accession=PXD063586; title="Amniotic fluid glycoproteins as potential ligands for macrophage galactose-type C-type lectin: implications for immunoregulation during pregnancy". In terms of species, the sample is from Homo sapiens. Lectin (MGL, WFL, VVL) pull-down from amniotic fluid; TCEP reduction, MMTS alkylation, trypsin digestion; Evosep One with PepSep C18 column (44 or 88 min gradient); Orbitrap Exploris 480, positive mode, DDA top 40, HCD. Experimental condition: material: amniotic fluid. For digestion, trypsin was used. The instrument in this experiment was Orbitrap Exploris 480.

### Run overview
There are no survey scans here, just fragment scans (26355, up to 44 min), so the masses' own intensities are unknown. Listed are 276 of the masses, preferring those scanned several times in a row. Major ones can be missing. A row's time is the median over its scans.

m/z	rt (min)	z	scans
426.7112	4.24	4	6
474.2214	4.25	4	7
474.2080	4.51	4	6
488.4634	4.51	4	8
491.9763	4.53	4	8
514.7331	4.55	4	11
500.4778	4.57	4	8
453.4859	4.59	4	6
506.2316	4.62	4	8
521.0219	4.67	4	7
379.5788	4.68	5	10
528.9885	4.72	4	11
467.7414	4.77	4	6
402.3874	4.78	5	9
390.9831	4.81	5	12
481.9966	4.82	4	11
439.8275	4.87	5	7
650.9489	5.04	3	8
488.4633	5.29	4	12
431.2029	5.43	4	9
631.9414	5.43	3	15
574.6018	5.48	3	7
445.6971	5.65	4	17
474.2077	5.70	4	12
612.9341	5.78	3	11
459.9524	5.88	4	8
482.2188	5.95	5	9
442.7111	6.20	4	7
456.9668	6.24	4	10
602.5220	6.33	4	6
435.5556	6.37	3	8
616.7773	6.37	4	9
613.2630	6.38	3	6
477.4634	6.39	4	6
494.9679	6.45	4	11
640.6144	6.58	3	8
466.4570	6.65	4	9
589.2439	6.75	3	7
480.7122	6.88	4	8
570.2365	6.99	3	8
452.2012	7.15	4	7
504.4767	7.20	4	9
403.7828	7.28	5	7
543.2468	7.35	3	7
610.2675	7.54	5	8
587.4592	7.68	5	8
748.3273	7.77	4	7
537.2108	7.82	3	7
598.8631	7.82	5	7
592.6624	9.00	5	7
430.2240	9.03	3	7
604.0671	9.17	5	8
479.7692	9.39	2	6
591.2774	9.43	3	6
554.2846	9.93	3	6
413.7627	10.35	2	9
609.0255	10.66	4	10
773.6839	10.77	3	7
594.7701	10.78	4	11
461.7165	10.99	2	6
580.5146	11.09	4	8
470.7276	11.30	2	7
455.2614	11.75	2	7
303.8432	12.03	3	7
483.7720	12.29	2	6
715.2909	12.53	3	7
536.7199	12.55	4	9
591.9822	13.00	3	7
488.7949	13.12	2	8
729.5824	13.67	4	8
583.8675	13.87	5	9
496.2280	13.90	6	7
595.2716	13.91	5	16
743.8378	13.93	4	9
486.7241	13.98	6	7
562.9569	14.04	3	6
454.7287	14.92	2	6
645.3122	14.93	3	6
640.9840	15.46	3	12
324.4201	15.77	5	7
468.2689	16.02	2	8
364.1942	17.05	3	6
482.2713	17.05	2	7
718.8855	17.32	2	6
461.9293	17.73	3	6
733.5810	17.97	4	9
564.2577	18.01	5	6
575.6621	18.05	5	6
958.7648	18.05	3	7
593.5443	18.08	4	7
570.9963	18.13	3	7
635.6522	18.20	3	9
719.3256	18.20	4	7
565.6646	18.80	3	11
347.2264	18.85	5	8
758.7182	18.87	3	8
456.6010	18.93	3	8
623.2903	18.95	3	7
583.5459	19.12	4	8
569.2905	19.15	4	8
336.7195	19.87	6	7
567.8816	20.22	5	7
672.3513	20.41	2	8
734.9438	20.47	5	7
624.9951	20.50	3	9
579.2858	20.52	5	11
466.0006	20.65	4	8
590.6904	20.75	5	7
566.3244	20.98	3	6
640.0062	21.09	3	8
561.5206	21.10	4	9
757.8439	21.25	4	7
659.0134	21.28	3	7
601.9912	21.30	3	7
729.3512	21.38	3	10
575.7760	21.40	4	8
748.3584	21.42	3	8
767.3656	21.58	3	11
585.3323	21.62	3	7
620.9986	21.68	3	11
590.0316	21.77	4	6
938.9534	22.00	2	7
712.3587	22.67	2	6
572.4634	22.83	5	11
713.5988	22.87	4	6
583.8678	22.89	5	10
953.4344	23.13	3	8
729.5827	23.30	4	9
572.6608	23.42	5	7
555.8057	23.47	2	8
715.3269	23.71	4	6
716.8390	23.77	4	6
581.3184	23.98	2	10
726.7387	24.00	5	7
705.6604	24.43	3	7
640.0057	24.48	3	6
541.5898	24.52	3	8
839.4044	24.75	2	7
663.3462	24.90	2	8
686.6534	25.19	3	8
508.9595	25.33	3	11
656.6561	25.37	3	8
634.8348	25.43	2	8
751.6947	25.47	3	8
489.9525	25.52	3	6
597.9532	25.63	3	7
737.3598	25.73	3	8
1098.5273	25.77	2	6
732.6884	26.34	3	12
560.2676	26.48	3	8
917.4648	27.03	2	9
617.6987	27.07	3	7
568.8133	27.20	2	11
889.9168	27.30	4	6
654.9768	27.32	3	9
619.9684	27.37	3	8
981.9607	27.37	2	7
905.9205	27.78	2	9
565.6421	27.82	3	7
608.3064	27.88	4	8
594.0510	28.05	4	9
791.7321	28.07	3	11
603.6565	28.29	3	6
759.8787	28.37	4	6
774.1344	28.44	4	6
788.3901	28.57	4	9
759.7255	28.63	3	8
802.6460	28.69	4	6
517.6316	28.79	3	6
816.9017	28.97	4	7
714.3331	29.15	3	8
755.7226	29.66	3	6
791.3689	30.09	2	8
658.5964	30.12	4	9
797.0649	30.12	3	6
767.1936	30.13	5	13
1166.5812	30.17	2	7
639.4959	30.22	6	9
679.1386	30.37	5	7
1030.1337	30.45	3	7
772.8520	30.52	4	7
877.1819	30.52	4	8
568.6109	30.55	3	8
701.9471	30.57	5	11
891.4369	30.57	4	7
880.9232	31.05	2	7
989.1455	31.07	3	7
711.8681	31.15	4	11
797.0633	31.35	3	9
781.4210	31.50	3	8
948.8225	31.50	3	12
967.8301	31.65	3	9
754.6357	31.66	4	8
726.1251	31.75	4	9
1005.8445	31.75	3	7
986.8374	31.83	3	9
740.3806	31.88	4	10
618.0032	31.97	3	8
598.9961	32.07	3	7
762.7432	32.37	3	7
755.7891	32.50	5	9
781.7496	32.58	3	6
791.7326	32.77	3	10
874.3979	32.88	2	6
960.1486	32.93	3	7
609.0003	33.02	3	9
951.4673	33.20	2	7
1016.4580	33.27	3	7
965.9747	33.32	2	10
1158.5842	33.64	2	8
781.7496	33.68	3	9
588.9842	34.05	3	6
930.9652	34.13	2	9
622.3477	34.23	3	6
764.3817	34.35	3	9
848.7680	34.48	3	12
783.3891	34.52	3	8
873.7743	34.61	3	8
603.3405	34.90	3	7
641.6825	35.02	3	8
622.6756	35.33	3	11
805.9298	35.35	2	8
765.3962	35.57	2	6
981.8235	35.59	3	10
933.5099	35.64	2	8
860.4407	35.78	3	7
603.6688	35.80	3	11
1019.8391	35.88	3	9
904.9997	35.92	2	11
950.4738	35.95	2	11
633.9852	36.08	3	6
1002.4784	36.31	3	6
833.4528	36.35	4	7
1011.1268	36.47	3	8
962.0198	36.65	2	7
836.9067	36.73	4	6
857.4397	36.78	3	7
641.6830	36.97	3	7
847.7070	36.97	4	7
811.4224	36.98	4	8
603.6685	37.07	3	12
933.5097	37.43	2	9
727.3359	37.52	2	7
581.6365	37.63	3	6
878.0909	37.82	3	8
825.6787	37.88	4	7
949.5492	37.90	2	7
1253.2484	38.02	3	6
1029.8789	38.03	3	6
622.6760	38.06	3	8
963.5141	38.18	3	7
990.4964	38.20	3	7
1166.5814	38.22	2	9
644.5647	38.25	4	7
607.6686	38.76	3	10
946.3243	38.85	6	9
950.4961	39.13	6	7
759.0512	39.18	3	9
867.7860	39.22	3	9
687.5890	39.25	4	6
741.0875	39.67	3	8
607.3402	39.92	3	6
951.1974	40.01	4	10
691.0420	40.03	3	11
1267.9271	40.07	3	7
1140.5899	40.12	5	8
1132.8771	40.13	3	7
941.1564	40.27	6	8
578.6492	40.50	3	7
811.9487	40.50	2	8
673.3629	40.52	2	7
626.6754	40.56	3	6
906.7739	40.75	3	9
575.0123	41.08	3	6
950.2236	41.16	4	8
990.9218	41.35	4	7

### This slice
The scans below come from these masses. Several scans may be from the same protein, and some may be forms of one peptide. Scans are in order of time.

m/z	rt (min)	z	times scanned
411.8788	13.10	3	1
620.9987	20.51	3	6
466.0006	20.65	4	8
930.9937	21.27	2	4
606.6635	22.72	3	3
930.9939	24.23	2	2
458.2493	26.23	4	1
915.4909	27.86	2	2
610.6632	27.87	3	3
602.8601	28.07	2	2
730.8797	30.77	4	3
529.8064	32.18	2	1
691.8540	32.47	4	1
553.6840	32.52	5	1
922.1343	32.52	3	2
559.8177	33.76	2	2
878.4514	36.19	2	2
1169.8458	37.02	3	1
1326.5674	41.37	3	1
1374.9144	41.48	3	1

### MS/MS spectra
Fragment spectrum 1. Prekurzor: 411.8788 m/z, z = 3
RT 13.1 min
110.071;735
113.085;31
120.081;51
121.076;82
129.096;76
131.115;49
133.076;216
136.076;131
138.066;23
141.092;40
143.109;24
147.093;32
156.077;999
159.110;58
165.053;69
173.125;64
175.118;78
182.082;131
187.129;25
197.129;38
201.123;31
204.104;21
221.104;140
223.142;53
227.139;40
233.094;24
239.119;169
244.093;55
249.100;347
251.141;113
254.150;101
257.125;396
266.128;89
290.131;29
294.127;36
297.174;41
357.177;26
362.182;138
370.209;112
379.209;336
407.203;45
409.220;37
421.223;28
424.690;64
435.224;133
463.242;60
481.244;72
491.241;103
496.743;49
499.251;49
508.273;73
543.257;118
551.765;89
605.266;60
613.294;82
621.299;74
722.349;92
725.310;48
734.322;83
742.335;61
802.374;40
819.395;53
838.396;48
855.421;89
Leading candidate: LQHLENELTH
Chance of being right: 99%
Could also be: nothing close
Annotation: y1 at 156.077; immonium H at 110.071; y2 at 257.125; b3 at 379.209; b3-NH3 at 362.182; y3 at 370.209; y7 at 855.421; y9-H2O^2+ at 551.765; y5 at 613.294; y4-H2O at 481.244; y6 at 742.335; internal EN at 244.093; y8^2+ at 496.743; y4 at 499.251; y7-NH3 at 838.396; y6-NH3 at 725.310; internal LEN at 357.177; y1-H2O at 138.066

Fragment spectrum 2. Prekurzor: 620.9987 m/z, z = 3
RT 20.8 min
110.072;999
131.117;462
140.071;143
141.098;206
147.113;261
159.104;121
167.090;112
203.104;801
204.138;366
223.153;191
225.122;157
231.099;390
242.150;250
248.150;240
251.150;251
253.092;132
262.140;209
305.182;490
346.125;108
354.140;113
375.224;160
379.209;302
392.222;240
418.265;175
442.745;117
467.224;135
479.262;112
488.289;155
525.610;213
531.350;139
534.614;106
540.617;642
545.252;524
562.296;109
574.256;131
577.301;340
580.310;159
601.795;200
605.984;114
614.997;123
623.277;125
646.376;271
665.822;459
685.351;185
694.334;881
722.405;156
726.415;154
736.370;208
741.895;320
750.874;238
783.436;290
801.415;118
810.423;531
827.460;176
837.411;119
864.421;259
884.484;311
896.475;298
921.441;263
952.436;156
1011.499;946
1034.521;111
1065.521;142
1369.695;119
Leading candidate: no confident match

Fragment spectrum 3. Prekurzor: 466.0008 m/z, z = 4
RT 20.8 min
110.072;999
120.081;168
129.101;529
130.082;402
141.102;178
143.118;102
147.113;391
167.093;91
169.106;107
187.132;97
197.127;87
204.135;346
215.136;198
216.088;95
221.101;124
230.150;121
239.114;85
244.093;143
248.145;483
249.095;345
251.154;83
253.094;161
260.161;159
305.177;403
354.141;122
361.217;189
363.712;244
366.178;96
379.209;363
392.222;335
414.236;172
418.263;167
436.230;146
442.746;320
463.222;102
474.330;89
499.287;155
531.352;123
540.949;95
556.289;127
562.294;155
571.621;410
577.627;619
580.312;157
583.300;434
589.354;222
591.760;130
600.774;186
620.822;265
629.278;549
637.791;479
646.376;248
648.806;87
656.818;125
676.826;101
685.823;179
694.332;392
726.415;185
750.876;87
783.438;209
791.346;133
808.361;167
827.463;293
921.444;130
Leading candidate: LQHLENE(cam)LTHDIITK
Chance of being right: 20%
Could also be: (cam)-LQHLENELTHDIITK (20%); LQH(cam)LENELTHDIITK (20%); LQHLENELTH(cam)DIITK (5%)
Localization is not certain.
Annotation for the first candidate: immonium H at 110.072; y1-H2O at 129.101; y14^3+ at 583.300; b11^2+ at 694.332; y1 at 147.113; b3 at 379.209; y7 at 827.463; y10^2+ at 620.822; y6^2+ at 363.712; y5 at 589.354; y6 at 726.415; b11-NH3^2+ at 685.823; y7^2+ at 414.236; b7 at 921.444; internal THD at 354.141; y2-H2O at 230.150; b11^3+ at 463.222; internal HDI at 366.178; y4 at 474.330; b12^2+ at 750.876

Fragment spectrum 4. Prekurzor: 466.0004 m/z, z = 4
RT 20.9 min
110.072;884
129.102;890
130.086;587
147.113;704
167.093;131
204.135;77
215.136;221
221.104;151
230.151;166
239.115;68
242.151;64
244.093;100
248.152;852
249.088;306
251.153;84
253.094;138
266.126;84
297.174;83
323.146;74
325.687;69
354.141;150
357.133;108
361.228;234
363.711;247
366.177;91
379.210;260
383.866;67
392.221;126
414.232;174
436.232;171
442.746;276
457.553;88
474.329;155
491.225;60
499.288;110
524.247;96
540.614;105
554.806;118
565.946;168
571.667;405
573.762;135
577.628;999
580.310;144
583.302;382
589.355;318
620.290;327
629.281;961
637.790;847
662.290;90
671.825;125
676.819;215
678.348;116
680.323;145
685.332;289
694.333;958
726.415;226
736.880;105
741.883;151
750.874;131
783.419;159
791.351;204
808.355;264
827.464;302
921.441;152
Leading candidate: LQH(cam)LENELTHDIITK
Chance of being right: 40%
Could also be: LQHLE(cam)NELTHDIITK (20%); (cam)-LQHLENELTHDIITK (10%); LQHLENE(cam)LTHDIITK (5%)
Localization is not certain.
Annotation for the first candidate: b11^2+ at 694.333; y1-H2O at 129.102; immonium H at 110.072; y1 at 147.113; y1-NH3 at 130.086; y14^3+ at 583.302; y5 at 589.355; y7 at 827.464; b11-H2O^2+ at 685.332; y6^2+ at 363.711; y6 at 726.415; y7^2+ at 414.232; b3 at 436.232; y2-H2O at 230.151; y4 at 474.329; b7 at 921.441; internal THD at 354.141; b12^2+ at 750.874; b5 at 678.348; y13^3+ at 540.614; internal HDI at 366.177; b2 at 242.151

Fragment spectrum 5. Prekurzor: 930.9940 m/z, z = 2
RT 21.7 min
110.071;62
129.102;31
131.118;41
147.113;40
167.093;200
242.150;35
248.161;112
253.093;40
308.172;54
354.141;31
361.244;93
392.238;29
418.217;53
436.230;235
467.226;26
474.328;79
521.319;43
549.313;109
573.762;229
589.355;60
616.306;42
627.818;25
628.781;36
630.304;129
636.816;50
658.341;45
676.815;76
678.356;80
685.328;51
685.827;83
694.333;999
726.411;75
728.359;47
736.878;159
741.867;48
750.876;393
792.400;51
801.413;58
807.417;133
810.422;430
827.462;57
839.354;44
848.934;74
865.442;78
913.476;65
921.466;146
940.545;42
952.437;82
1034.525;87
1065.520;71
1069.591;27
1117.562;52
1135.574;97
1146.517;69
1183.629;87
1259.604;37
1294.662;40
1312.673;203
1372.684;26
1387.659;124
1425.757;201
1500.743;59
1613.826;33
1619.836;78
Leading candidate: LQH(cam)LENELTHDIITK
Chance of being right: 90%
Could also be: nothing close
Annotation: b11^2+ at 694.333; y13^2+ at 810.422; b12^2+ at 750.876; b3 at 436.230; y11 at 1312.673; y12 at 1425.757; b13^2+ at 807.417; b11 at 1387.659; y2 at 248.161; b4 at 549.313; b9 at 1135.574; y3 at 361.244; y10 at 1183.629; b8 at 1034.525; b11-H2O^2+ 13C at 685.827; b5 at 678.356; y4 at 474.328; y14-H2O^2+ at 865.442; y13 at 1619.836; y6 at 726.411; b14-H2O^2+ at 848.934; immonium H at 110.071; y5 at 589.355; b12 at 1500.743; y13-H2O^2+ at 801.413; y7 at 827.462; internal H(cam)L at 308.172; b3-H2O at 418.217; b9-H2O at 1117.562; b6 at 792.400; b11-H2O^2+ at 685.328; b10^2+ at 636.816; b12-H2O^2+ at 741.867; a4 at 521.319; y8 at 940.545; internal HD at 253.093; y11-H2O at 1294.662; y1 at 147.113; b2 at 242.150; b13 at 1613.826; internal THD at 354.141; y1-H2O at 129.102; y9 at 1069.591; internal LTHD at 467.226; b10-H2O^2+ at 627.818

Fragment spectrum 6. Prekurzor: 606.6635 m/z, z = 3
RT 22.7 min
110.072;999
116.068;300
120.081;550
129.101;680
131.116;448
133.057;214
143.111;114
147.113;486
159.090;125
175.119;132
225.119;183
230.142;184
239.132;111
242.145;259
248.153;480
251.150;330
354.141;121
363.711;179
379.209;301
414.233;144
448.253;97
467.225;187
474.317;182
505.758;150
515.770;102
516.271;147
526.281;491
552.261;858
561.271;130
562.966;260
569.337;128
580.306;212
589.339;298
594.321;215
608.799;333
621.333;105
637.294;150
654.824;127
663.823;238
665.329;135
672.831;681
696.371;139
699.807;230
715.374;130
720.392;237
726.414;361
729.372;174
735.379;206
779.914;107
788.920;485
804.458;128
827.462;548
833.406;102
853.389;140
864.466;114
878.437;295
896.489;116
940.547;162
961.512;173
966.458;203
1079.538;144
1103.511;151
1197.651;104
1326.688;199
Against scan 5, the neutral mass is about 43.00 Da lighter. Recurring here: that scan's y1, y6, y7 and y8. Shifted by that mass, divided by the ion's charge: that scan's b11^2+ to 672.831, b12^2+ to 729.372, y13^2+ to 788.920.
Leading candidate: LQHLENE(me)LTHDIITK
Chance of being right: 90%
Could also be: nothing close
Annotation: immonium H at 110.072; b11^2+ at 672.831; y1-H2O at 129.101; y7 at 827.462; y13^3+ at 526.281; y1 at 147.113; y13^2+ at 788.920; y6 at 726.414; internal HL at 251.150; b3 at 379.209; y2-NH3^2+ at 116.068; b7 at 878.437; b11-H2O^2+ at 663.823; y12^2+ at 720.392; b6 at 735.379; y11 at 1326.688; internal LTHD at 467.225; y6^2+ at 363.711; b12^2+ at 729.372; y8 at 940.547; y7^2+ at 414.233; internal THD at 354.141; y13-H2O^2+ at 779.914; b5 at 621.333; y10 at 1197.651

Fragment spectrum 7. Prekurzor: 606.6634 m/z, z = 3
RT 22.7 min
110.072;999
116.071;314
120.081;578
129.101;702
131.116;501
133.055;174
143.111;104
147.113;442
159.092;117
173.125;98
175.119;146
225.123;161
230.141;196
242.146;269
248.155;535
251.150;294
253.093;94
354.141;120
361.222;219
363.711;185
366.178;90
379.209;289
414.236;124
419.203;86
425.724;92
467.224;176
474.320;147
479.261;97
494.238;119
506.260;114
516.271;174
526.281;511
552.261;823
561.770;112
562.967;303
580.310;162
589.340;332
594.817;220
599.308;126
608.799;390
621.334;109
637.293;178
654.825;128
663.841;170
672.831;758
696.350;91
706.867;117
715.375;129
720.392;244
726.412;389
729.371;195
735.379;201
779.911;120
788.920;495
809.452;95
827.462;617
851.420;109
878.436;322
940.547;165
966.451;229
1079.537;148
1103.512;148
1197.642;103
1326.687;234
The same precursor as scan 6 and at about the same time. Recurring here: that scan's y7, y7^2+, y8, y10, y11, y12^2+, y13^2+ and y13^3+.
Leading candidate: LQHLENE(me)LTHDIITK
Chance of being right: 90%
Could also be: nothing close
Annotation: immonium H at 110.072; b11^2+ at 672.831; y1-H2O at 129.101; y7 at 827.462; y13^3+ at 526.281; y13^2+ at 788.920; y1 at 147.113; y6 at 726.412; b7 at 878.436; y2-NH3^2+ at 116.071; internal HL at 251.150; b3 at 379.209; b2 at 242.146; y12^2+ at 720.392; y11 at 1326.687; b6 at 735.379; b12^2+ at 729.371; y6^2+ at 363.711; internal LTHD at 467.224; y11^2+ at 663.841; y8 at 940.547; b2-NH3 at 225.123; y7^2+ at 414.236; y13-H2O^2+ at 779.911; internal THD at 354.141; internal HLEN at 494.238; b5 at 621.334; y10 at 1197.642; internal HDII at 479.261; y7-H2O at 809.452; internal HD at 253.093; internal HDI at 366.178

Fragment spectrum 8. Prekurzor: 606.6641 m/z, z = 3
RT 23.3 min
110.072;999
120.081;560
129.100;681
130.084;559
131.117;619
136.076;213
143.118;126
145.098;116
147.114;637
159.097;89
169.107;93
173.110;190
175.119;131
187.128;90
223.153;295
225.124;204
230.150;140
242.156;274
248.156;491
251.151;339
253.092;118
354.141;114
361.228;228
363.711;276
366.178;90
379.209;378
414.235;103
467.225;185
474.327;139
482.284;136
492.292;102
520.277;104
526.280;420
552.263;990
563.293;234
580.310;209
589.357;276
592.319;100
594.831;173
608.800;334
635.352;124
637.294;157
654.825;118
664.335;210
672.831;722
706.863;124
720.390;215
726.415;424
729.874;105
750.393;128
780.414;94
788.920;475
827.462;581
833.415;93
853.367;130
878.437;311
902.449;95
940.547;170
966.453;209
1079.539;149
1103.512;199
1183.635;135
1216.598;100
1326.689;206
The same precursor as scan 6. A modification may sit on another residue here, which would move the fragments between the two sites. The peaks in common include scan 6's y6^2+, y7, y7^2+, y8, y11, y12^2+, y13^2+ and y13^3+.
Leading candidate: LQHLE(me)NELTHDIITK
Chance of being right: 90%
Could also be: nothing close
Annotation: immonium H at 110.072; b11^2+ at 672.831; y1 at 147.114; y7 at 827.462; y1-NH3 at 130.084; y13^2+ at 788.920; y6 at 726.415; y13^3+ at 526.280; b3 at 379.209; internal HL at 251.151; b7 at 878.437; y6^2+ at 363.711; y5 at 589.357; y12^2+ at 720.390; y11 at 1326.689; b2-NH3 at 225.124; internal LTHD at 467.225; y8 at 940.547; y2-H2O at 230.150; y4 at 474.327; y10 at 1183.635; b5 at 635.352; internal HD at 253.092; internal THD at 354.141; y7^2+ at 414.235; b4 at 492.292; y10^2+ at 592.319; y13-NH3^2+ at 780.414; internal HDI at 366.178

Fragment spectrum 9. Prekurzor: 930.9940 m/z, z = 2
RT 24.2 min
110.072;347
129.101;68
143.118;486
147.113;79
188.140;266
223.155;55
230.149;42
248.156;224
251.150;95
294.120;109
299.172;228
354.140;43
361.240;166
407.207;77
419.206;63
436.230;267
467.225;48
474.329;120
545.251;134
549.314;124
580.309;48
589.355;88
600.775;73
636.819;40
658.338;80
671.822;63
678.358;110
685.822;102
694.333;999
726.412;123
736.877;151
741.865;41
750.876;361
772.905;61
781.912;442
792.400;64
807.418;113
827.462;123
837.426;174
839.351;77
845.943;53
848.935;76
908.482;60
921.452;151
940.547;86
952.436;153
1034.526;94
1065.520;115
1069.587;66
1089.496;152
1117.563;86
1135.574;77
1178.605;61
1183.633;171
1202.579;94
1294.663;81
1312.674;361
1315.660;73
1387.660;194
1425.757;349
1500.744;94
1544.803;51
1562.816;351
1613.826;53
Same precursor as scan 5, but 3 min later. A modification may sit on another residue here, which would move the fragments between the two sites. Recurring here: scan 5's y5, y6, y7, y8, y9, y10, y11 and y12.
Leading candidate: (cam)-LQHLENELTHDIITK
Chance of being right: 65%
Could also be: nothing close
Annotation: b11^2+ at 694.333; a1 at 143.118; y13^2+ at 781.912; y11 at 1312.674; b12^2+ at 750.876; y13 at 1562.816; y12 at 1425.757; immonium H at 110.072; b3 at 436.230; b2 at 299.172; b11 at 1387.660; y14-NH3^2+ at 837.426; y10 at 1183.633; y3 at 361.240; b4 at 549.314; y6 at 726.412; y7 at 827.462; y4 at 474.329; b13^2+ at 807.418; b5 at 678.358; b11-NH3^2+ at 685.822; internal HL at 251.150; b12 at 1500.744; b8 at 1034.526; y5 at 589.355; b9-H2O at 1117.563; y8 at 940.547; y11-H2O at 1294.663; y1 at 147.113; b9 at 1135.574; b14-H2O^2+ at 848.935; y1-H2O at 129.101; y9 at 1069.587; b6 at 792.400; b3-NH3 at 419.206; y13-H2O^2+ at 772.905; internal HL-CO at 223.155; b13 at 1613.826; y14^2+ at 845.943; y13-H2O at 1544.803; internal LTHD at 467.225; internal THD at 354.140; y2-H2O at 230.149; b12-H2O^2+ at 741.865; b10^2+ at 636.819

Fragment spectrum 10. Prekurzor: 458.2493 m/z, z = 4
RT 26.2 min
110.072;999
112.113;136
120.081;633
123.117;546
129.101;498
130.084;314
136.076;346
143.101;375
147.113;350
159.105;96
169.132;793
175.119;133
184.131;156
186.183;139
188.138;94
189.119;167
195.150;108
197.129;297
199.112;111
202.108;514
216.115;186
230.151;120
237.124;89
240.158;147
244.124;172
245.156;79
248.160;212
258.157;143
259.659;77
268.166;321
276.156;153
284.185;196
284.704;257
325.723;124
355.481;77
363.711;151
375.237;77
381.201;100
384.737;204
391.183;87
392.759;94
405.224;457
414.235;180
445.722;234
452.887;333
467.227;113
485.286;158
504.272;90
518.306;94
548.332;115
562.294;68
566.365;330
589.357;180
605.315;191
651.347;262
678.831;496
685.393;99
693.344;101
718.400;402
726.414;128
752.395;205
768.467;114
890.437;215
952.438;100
Compared with scan 5, the neutral mass is about 31.01 Da lighter. The peaks in common include scan 5's y1, y2, y5 and y6. Shifted by that mass, divided by the ion's charge: that scan's b3 to 405.224, b4 to 518.306, b11^2+ to 678.831.
Leading candidate: (+26)-LQHLENELTHDIITK
Chance of being right: 85%
Could also be: nothing close
Annotation: immonium H at 110.072; y1-H2O at 129.101; b11^2+ at 678.831; b3 at 405.224; y1 at 147.113; b11^3+ at 452.887; b2 at 268.166; y1-NH3 at 130.084; b7^2+ at 445.722; b7 at 890.437; y2 at 248.160; y7^2+ at 414.235; y5 at 589.357; y6^2+ at 363.711; a1 at 112.113; y6 at 726.414; y2-H2O at 230.151; internal LTHD at 467.227; b6^2+ at 381.201; b4 at 518.306; b4^2+ at 259.659

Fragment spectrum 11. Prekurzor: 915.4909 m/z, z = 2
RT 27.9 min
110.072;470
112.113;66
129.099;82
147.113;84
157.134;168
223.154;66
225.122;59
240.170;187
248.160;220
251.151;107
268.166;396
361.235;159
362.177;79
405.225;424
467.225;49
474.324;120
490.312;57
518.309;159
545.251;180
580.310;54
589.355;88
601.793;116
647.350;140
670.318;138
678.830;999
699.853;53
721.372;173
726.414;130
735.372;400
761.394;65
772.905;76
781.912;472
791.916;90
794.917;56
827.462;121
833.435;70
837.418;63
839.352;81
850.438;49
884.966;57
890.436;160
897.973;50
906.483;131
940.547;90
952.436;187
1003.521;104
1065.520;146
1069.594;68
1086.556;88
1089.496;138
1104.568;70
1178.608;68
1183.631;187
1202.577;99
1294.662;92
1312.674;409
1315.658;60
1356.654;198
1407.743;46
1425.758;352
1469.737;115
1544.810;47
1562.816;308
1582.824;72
The same neutral mass as scan 10, in a different charge state, but 2 min later. Recurring here: scan 10's b3, b4, b7, b11^2+, y1, y2, y5 and y6.
Leading candidate: (+26)-LQHLENELTHDIITK
Chance of being right: 80%
Could also be: nothing close
Annotation: b11^2+ at 678.830; y13^2+ at 781.912; immonium H at 110.072; b3 at 405.225; y11 at 1312.674; b12^2+ at 735.372; b2 at 268.166; y12 at 1425.758; y13 at 1562.816; y2 at 248.160; b11 at 1356.654; y10 at 1183.631; a2 at 240.170; b7 at 890.436; b4 at 518.309; b5 at 647.350; b11-NH3^2+ at 670.318; parent-H2O^2+ at 906.483; y6 at 726.414; y7 at 827.462; y4 at 474.324; b12 at 1469.737; internal HL at 251.151; b8 at 1003.521; y11-H2O at 1294.662; b13^2+ at 791.916; y8 at 940.547; b9-H2O at 1086.556; y5 at 589.355; y1 at 147.113; y13-H2O^2+ at 772.905; b13 at 1582.824; b14-H2O^2+ at 833.435; b9 at 1104.568; y9 at 1069.594; internal HL-CO at 223.154; a1 at 112.113; b6 at 761.394; a4 at 490.312; internal LTHD at 467.225; y13-H2O at 1544.810; y12-H2O at 1407.743

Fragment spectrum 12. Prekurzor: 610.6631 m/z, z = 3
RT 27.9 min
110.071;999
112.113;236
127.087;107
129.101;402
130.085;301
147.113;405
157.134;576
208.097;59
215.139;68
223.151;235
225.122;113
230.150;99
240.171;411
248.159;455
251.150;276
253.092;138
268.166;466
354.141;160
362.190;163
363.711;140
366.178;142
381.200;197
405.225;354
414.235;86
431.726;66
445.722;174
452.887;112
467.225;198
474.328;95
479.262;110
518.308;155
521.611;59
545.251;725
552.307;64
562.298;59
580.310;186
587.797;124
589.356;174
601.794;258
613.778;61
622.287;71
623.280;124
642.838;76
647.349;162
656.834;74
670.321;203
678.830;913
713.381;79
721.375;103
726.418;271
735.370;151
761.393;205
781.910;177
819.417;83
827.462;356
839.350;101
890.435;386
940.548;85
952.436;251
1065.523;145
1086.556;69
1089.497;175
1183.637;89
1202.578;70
Same neutral mass as scan 10, at another charge, but 2 min later. The peaks in common include that scan's b7^2+, b11^2+, y1, y2, y5, y6, y6^2+ and y7^2+.
Leading candidate: (+26)-LQHLENELTHDIITK
Chance of being right: 85%
Could also be: nothing close
Annotation: immonium H at 110.071; b11^2+ at 678.830; b2 at 268.166; y2 at 248.159; a2 at 240.171; y1 at 147.113; y1-H2O at 129.101; b7 at 890.435; y7 at 827.462; b3 at 405.225; y1-NH3 at 130.085; internal HL at 251.150; y6 at 726.418; a1 at 112.113; b6 at 761.393; b11-NH3^2+ at 670.321; internal LTHD at 467.225; b6^2+ at 381.200; y13^2+ at 781.910; b7^2+ at 445.722; y5 at 589.356; b5 at 647.349; internal THD at 354.141; b4 at 518.308; b12^2+ at 735.370; internal HDI at 366.178; y6^2+ at 363.711; internal HD at 253.092; internal HDII at 479.262; y2-H2O at 230.150; y4 at 474.328; y10 at 1183.637; y7^2+ at 414.235; y8 at 940.548; y12^2+ at 713.381; y11^2+ at 656.834; b9-H2O at 1086.556; internal LT at 215.139; y13^3+ at 521.611

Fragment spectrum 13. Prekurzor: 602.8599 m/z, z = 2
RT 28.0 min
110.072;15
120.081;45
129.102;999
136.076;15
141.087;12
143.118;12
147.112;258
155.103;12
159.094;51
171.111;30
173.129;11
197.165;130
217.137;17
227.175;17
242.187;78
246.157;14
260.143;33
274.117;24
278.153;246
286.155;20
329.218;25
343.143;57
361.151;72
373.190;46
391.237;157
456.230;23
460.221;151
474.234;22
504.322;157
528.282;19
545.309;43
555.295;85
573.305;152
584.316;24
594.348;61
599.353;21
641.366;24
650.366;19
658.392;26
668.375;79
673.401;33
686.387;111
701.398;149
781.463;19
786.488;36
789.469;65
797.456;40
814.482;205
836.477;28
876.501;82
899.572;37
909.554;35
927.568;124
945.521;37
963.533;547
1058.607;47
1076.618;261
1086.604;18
Leading candidate: KLSSWVLLMK
Chance of being right: 99%
Could also be: nothing close
Annotation: y1-H2O at 129.102; y8 at 963.533; y9 at 1076.618; y1 at 147.112; y2 at 278.153; b7 at 814.482; y4 at 504.322; y3 at 391.237; internal SSWV at 460.221; b6 at 701.398; b8 at 927.568; y7 at 876.501; b2 at 242.187; internal SSW at 361.151; y6 at 789.469; parent-NH3^2+ at 594.348; immonium W at 159.094; b9 at 1058.607; b7-NH3 at 797.456; a8 at 899.572; y8-H2O at 945.521; a7 at 786.488; b8-H2O at 909.554; a6 at 673.401; y2-H2O at 260.143; b3 at 329.218; internal SW at 274.117; b5-H2O at 584.316; internal LSSW at 474.234; internal WV at 286.155; internal LL at 227.175

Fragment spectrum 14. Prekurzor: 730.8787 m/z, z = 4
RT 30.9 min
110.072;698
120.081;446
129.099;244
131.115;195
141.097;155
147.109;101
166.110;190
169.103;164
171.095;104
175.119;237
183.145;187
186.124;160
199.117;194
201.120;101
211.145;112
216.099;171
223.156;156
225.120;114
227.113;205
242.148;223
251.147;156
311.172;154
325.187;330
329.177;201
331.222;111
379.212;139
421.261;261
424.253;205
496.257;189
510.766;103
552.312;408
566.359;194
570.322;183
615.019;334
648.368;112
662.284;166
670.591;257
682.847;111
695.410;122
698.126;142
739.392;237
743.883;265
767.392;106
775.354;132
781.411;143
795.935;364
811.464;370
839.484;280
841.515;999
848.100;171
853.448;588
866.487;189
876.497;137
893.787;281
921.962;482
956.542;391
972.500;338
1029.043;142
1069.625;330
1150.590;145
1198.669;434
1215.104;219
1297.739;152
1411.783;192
Leading candidate: LQHLENELTHDIITK(cam)FLENEDRR
Chance of being right: 40%
Could also be: LQHLENELTHDIITKFLE(cam)NEDRR (10%); LQHLENELTHDIITKFLENE(cam)DRR (10%); LQHLENELTHDIITKFLENED(cam)RR (10%)
Localization is not certain.
Annotation for the first candidate: immonium H at 110.072; y13^2+ at 853.448; immonium F at 120.081; y12^2+ at 795.935; y15^2+ at 972.500; y21^3+ at 893.787; y21^4+ at 670.591; y11^2+ at 739.392; y1 at 175.119; b2 at 242.148; y19^2+ at 1215.104; y20^3+ at 848.100; b5^2+ at 311.172; y18^2+ at 1150.590; y16^2+ at 1029.043; b3 at 379.212; b2-NH3 at 225.120; y2 at 331.222; y10^2+ at 682.847; y18^3+ at 767.392

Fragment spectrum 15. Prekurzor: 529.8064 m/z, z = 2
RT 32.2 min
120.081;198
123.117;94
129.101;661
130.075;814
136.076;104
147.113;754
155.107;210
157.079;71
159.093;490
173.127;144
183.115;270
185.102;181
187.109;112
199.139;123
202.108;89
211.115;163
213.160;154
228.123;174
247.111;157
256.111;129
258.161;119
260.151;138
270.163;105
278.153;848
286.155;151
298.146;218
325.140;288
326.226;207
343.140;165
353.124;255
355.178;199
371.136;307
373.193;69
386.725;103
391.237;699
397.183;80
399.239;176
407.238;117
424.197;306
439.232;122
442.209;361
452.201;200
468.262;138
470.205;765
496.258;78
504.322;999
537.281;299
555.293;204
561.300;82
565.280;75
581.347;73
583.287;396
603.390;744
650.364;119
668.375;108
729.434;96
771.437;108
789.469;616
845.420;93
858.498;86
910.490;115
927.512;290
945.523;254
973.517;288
Leading candidate: LS(-h2o)SWVLLMK
Chance of being right: 50%
Could also be: LSS(-h2o)WVLLMK (40%)
Localization is not certain.
Annotation for the first candidate: y4 at 504.322; y2 at 278.153; y1 at 147.113; y5 at 603.390; y3 at 391.237; y1-H2O at 129.101; y6 at 789.469; immonium W at 159.093; internal S(-h2o)SWV at 442.209; b5-H2O at 537.281; y8-H2O at 927.512; b2 at 183.115; y8 at 945.523; b5 at 555.293; internal WVL at 399.239; internal S(-h2o)SW at 343.140; internal VL at 213.160; internal WV at 286.155; internal WV-CO at 258.161; b6-H2O at 650.364; b6 at 668.375; y6-NH3^2+ at 386.725; y7-H2O at 858.498

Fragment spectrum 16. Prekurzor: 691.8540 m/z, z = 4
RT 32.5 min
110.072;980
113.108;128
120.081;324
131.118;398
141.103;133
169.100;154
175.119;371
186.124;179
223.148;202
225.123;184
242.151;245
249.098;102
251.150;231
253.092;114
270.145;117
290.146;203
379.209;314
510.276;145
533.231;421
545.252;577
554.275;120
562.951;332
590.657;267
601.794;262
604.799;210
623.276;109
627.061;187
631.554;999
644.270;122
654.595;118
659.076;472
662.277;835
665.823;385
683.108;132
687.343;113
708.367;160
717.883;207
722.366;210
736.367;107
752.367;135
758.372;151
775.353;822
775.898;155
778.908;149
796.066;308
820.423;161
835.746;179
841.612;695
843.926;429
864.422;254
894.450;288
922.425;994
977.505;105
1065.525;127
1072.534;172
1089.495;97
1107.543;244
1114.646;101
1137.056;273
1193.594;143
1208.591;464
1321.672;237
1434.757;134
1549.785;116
Compared with scan 7, the neutral mass is about 946.42 Da heavier. Shared peaks include scan 7's b2 and b3. Shifted by that mass, divided by the ion's charge: that scan's y11^2+ to 1137.056 (y18^2+ here), y12^2+ to 1193.594 (y19^2+ here).
Leading candidate: LQHLENELTHDIITK(cam)FLENEDR
Chance of being right: 90%
Could also be: nothing close
Annotation: y7 at 922.425; immonium H at 110.072; y5 at 662.277; y6 at 775.353; y9 at 1208.591; y13^2+ at 843.926; y4 at 533.231; b11^2+ at 665.823; y1 at 175.119; y13^3+ at 562.951; immonium F at 120.081; b3 at 379.209; y19^3+ at 796.066; y14^2+ at 894.450; y18^2+ at 1137.056; b7 at 864.422; b2 at 242.151; y8 at 1107.543; y10 at 1321.672; internal HL at 251.150; y9^2+ at 604.799; b12^2+ at 722.366; y11^2+ at 717.883; y2 at 290.146; b2-NH3 at 225.123; y17^2+ at 1072.534; b14-H2O^2+ at 820.423; y18^3+ at 758.372; b13^2+ at 778.908; y19^2+ at 1193.594; y11 at 1434.757; y5-H2O at 644.270; y8^2+ at 554.275; y12 at 1549.785; internal HD at 253.092; parent-H2O^4+ at 687.343; b8 at 977.505

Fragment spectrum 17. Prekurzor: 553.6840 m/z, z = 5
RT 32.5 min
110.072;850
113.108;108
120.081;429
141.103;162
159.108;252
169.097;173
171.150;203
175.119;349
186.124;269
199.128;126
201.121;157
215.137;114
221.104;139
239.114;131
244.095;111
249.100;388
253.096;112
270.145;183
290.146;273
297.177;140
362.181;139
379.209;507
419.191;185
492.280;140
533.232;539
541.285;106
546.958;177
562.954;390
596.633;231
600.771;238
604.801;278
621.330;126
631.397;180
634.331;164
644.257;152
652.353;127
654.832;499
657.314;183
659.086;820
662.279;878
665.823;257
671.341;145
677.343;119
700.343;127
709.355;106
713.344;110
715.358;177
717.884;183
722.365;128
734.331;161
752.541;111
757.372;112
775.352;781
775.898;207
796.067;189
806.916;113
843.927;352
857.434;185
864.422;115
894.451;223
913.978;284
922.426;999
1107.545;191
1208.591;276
The same neutral mass as scan 16, at another charge and at about the same time. Recurring here: that scan's y8, y9, y9^2+, y11^2+, y13^2+, y13^3+, y14^2+ and y19^3+.
Leading candidate: LQHLENELTHDIITK(cam)FLENEDR
Chance of being right: 90%
Could also be: nothing close
Annotation: y7 at 922.426; y5 at 662.279; immonium H at 110.072; y6 at 775.352; y4 at 533.232; b3 at 379.209; immonium F at 120.081; y13^3+ at 562.954; y13^2+ at 843.927; y1 at 175.119; y9^2+ at 604.801; y9 at 1208.591; y2 at 290.146; b11^2+ at 665.823; y14^3+ at 596.633; y14^2+ at 894.451; y8 at 1107.545; y19^3+ at 796.067; y3 at 419.191; b11-NH3^2+ at 657.314; y11^2+ at 717.884; y17^3+ at 715.358; y15^3+ at 634.331; internal TH-H2O at 221.104; b3-NH3 at 362.181; internal TH at 239.114; b12^2+ at 722.365; b5 at 621.330; y16^3+ at 677.343; b7 at 864.422; internal LT at 215.137; internal HD at 253.096; internal EN at 244.095

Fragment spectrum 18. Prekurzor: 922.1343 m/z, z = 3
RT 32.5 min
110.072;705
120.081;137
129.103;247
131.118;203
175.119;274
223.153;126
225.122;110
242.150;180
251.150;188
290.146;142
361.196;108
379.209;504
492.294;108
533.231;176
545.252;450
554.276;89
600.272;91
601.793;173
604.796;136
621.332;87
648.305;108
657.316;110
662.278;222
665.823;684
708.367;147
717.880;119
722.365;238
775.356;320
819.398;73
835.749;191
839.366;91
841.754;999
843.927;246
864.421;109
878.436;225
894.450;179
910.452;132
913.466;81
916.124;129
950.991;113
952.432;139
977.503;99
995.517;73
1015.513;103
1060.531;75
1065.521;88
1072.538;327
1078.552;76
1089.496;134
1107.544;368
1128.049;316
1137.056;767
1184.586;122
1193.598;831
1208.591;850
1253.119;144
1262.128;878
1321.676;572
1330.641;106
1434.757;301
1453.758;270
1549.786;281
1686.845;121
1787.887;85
The same neutral mass as scan 17, at another charge and at about the same time. Shared peaks include that scan's y5, y6, y8, y9, y9^2+, y11^2+, y13^2+ and y14^2+.
Leading candidate: LQHLENELTHDIITK(cam)FLENEDR
Chance of being right: 75%
Could also be: nothing close
Annotation: y20^3+ at 841.754; y20^2+ at 1262.128; y9 at 1208.591; y19^2+ at 1193.598; y18^2+ at 1137.056; immonium H at 110.072; b11^2+ at 665.823; y10 at 1321.676; b3 at 379.209; y8 at 1107.544; y17^2+ at 1072.538; y6 at 775.356; y18-H2O^2+ at 1128.049; y11 at 1434.757; y12 at 1549.786; y1 at 175.119; y13^2+ at 843.927; b12^2+ at 722.365; y5 at 662.278; internal HL at 251.150; b2 at 242.150; y14^2+ at 894.450; y4 at 533.231; y20-H2O^2+ at 1253.119; y2 at 290.146; immonium F at 120.081; y9^2+ at 604.796; parent-H2O^3+ at 916.124; y19-H2O^2+ at 1184.586; y13 at 1686.845; y11^2+ at 717.880; y15^2+ at 950.991; b2-NH3 at 225.122; b11-NH3^2+ at 657.316; b7 at 864.421; b3-H2O at 361.196; b4 at 492.294; b11 at 1330.641; y16^2+ at 1015.513; b8 at 977.503; y8^2+ at 554.276; b5 at 621.332; y14 at 1787.887; b9 at 1078.552; b16^2+ at 995.517

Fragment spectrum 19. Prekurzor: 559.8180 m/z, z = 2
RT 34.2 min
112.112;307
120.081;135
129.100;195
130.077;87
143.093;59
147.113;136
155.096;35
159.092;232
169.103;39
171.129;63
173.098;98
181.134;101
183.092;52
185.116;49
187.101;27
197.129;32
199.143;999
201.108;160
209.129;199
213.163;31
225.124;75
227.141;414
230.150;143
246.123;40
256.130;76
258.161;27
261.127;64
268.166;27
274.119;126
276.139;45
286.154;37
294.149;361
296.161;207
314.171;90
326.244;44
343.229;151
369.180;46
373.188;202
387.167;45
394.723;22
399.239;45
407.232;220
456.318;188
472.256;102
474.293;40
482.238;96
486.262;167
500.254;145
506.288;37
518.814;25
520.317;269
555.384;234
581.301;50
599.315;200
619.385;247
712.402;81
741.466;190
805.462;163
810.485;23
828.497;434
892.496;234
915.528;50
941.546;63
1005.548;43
Leading candidate: (+26)-LSSWVLLM(ox)K
Chance of being right: 80%
Could also be: nothing close
Annotation: a2 at 199.143; y7-CH4SO at 828.497; b2 at 227.141; y2 at 294.149; a1 at 112.112; y4 at 520.317; y5 at 619.385; y5-CH4SO at 555.384; y7 at 892.496; immonium W at 159.092; y3 at 407.232; b3-H2O at 296.161; internal SWV at 373.188; b5 at 599.315; b2-H2O at 209.129; y6-CH4SO at 741.466; y4-CH4SO at 456.318; y6 at 805.462; b4 at 500.254; y2-CH4SO at 230.150; y1 at 147.113; internal SW at 274.119; a4 at 472.256; b4-H2O at 482.238; b3 at 314.171; b6 at 712.402; internal LM(ox) at 261.127; y8-CH4SO at 915.528; y2-H2O at 276.139; internal WVL at 399.239; internal VLL at 326.244; internal SW-CO at 246.123; internal WV at 286.154; internal WV-CO at 258.161; y6-NH3^2+ at 394.723

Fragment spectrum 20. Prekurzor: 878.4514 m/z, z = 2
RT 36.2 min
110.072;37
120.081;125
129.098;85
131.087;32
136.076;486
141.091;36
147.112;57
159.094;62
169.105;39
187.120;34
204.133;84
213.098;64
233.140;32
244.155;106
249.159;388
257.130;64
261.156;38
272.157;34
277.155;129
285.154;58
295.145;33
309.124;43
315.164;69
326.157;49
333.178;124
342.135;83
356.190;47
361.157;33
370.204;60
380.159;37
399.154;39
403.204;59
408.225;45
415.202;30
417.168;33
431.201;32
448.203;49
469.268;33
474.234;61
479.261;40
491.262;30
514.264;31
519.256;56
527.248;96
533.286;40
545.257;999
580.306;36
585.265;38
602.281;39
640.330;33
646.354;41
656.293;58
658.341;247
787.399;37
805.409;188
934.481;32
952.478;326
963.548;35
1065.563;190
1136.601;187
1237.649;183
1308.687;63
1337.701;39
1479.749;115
Leading candidate: YLGNATAIFFLPDEGK
Chance of being right: 99%
Could also be: nothing close
Annotation: y5 at 545.257; immonium Y at 136.076; a2 at 249.159; y8 at 952.478; y6 at 658.341; y9 at 1065.563; y7 at 805.409; y10 at 1136.601; y11 at 1237.649; b2 at 277.155; immonium F at 120.081; y3 at 333.178; y14 at 1479.749; y5-H2O at 527.248; y2 at 204.133; y3-H2O at 315.164; internal LGN at 285.154; y1 at 147.112; b5 at 519.256; y4 at 448.203; internal LGNA at 356.190; internal IFF at 408.225; y9^2+ at 533.286; internal PDEG at 399.154; b8-NH3 at 787.399; internal FF at 295.145; y6-H2O at 640.330; a5 at 491.262

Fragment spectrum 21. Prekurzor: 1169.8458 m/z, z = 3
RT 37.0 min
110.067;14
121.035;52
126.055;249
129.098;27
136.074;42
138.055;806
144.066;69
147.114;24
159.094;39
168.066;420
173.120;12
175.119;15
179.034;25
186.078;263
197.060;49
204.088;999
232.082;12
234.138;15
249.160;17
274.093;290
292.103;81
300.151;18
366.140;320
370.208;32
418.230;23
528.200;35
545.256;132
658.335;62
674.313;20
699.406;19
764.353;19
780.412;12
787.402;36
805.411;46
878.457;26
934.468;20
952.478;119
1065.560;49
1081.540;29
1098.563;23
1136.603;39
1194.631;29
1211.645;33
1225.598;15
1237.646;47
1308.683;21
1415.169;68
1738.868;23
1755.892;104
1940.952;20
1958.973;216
Leading candidate: YLGN(HexNAc4Hex4NeuAc1)ATAIFFLPDEGK
Chance of being right: 90%
Could also be: nothing close
Annotation: ox HexNAc at 204.088; ox HexNAc fragment at 138.055; ox HexNAc-2H2O at 168.066; ox HexHexNAc at 366.140; ox NeuAc-H2O at 274.093; ox HexNAc-H2O at 186.078; Y1 at 1958.973; y5 at 545.256; y8 at 952.478; Y0 at 1755.892; ox NeuAc at 292.103; ox HexNAc fragment at 144.066; y6 at 658.335; y9 at 1065.560; y11 at 1237.646; y7 at 805.411; immonium Y at 136.074; y10 at 1136.603; b8-NH3 at 787.402; b11 at 1211.645; b10-NH3 at 1081.540; Y0^2+ at 878.457; y1 at 147.114; b10 at 1098.563; b7-NH3 at 674.313; b9-NH3 at 934.468; a2 at 249.160

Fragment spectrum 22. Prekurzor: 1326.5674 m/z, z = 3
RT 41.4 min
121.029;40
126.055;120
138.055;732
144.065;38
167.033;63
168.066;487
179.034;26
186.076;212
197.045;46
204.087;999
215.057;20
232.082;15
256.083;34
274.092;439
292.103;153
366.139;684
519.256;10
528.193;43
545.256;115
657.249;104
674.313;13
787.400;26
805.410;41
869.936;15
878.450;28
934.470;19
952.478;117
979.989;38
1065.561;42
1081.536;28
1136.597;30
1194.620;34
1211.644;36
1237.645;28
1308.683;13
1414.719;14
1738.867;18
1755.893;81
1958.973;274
Leading candidate: YLGNATAIFFLPDEGK with an N-glycan of about 2222 Da, composition not settled
Chance of being right: 90%
Could also be: nothing close
Annotation: ox HexNAc at 204.087; ox HexNAc fragment at 138.055; ox HexHexNAc at 366.139; ox HexNAc-2H2O at 168.066; ox NeuAc-H2O at 274.092; Y1 at 1958.973; ox HexNAc-H2O at 186.076; ox NeuAc at 292.103; y8 at 952.478; y5 at 545.256; Y0 at 1755.893; ox Hex2HexNAc at 528.193; y9 at 1065.561; y7 at 805.410; Y1^2+ at 979.989; ox HexNAc fragment at 144.065; b11 at 1211.644; b11-NH3 at 1194.620; y10 at 1136.597; b10-NH3 at 1081.536; y11 at 1237.645; Y0^2+ at 878.450; b8-NH3 at 787.400; b9-NH3 at 934.470; b7-NH3 at 674.313; b5 at 519.256

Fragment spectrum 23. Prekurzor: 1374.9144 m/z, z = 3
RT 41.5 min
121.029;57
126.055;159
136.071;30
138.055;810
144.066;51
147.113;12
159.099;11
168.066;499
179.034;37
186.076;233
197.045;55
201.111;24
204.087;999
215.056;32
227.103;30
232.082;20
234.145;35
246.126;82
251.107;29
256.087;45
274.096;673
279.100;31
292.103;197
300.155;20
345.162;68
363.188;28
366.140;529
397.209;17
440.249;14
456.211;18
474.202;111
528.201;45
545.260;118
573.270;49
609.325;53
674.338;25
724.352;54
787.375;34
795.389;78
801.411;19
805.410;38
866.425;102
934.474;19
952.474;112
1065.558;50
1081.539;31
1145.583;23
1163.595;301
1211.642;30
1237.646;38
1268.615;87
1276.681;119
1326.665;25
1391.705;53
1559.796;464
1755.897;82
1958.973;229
Leading candidate: YLGN(HexNAc4Hex6NeuAc2)ATAIFFLPDEGK
Chance of being right: 90%
Could also be: nothing close
Annotation: ox HexNAc at 204.087; ox HexNAc fragment at 138.055; ox NeuAc-H2O at 274.096; ox HexHexNAc at 366.140; ox HexNAc-2H2O at 168.066; ox HexNAc-H2O at 186.076; Y1 at 1958.973; ox NeuAc at 292.103; y5 at 545.260; y8 at 952.474; Y0 at 1755.897; ox HexNAc fragment at 144.066; y9 at 1065.558; ox Hex2HexNAc at 528.201; y7 at 805.410; y11 at 1237.646; b10-NH3 at 1081.539; b11 at 1211.642; b9-NH3 at 934.474; y1 at 147.113

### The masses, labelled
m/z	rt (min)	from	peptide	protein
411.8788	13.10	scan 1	LQHLENELTH	SERPINA1
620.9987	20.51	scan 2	no label	-
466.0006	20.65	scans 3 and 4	LQH(cam)LENELTHDIITK (only a guess)	SERPINA1, if the peptide is right
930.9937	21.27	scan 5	LQH(cam)LENELTHDIITK	SERPINA1
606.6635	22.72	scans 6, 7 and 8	LQHLE(me)NELTHDIITK	SERPINA1
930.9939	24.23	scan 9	(cam)-LQHLENELTHDIITK (uncertain)	SERPINA1, if the peptide is right
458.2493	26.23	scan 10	(+26)-LQHLENELTHDIITK	SERPINA1
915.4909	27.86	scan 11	(+26)-LQHLENELTHDIITK (uncertain)	SERPINA1, if the peptide is right
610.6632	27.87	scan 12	(+26)-LQHLENELTHDIITK	SERPINA1
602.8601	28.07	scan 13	KLSSWVLLMK	SERPINA1
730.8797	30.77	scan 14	LQHLENELTHDIITK(cam)FLENEDRR (only a guess)	SERPINA1, if the peptide is right
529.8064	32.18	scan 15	LS(-h2o)SWVLLMK (site uncertain)	SERPINA1
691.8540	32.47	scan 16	LQHLENELTHDIITK(cam)FLENEDR	SERPINA1
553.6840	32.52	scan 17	LQHLENELTHDIITK(cam)FLENEDR	SERPINA1
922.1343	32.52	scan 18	LQHLENELTHDIITK(cam)FLENEDR (uncertain)	SERPINA1, if the peptide is right
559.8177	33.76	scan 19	(+26)-LSSWVLLM(ox)K (uncertain)	SERPINA1, if the peptide is right
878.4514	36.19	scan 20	YLGNATAIFFLPDEGK	SERPINA1
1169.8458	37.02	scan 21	YLGN(HexNAc4Hex4NeuAc1)ATAIFFLPDEGK	SERPINA1
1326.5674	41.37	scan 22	YLGNATAIFFLPDEGK carrying about 2222 Da of N-glycan of unsettled composition	SERPINA1
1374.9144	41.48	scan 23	YLGN(HexNAc4Hex6NeuAc2)ATAIFFLPDEGK	SERPINA1

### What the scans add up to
- Scans 1, 5, 6, 7, 8, 10, 12, 13, 15, 16, 17, 20, 21, 22 and 23: 6 peptides of Alpha-1-antitrypsin (SERPINA1, P01009). These scans cover residues 258-305 of its 418 residues. Scans 3, 4, 9, 11, 14, 18 and 19 may belong here too.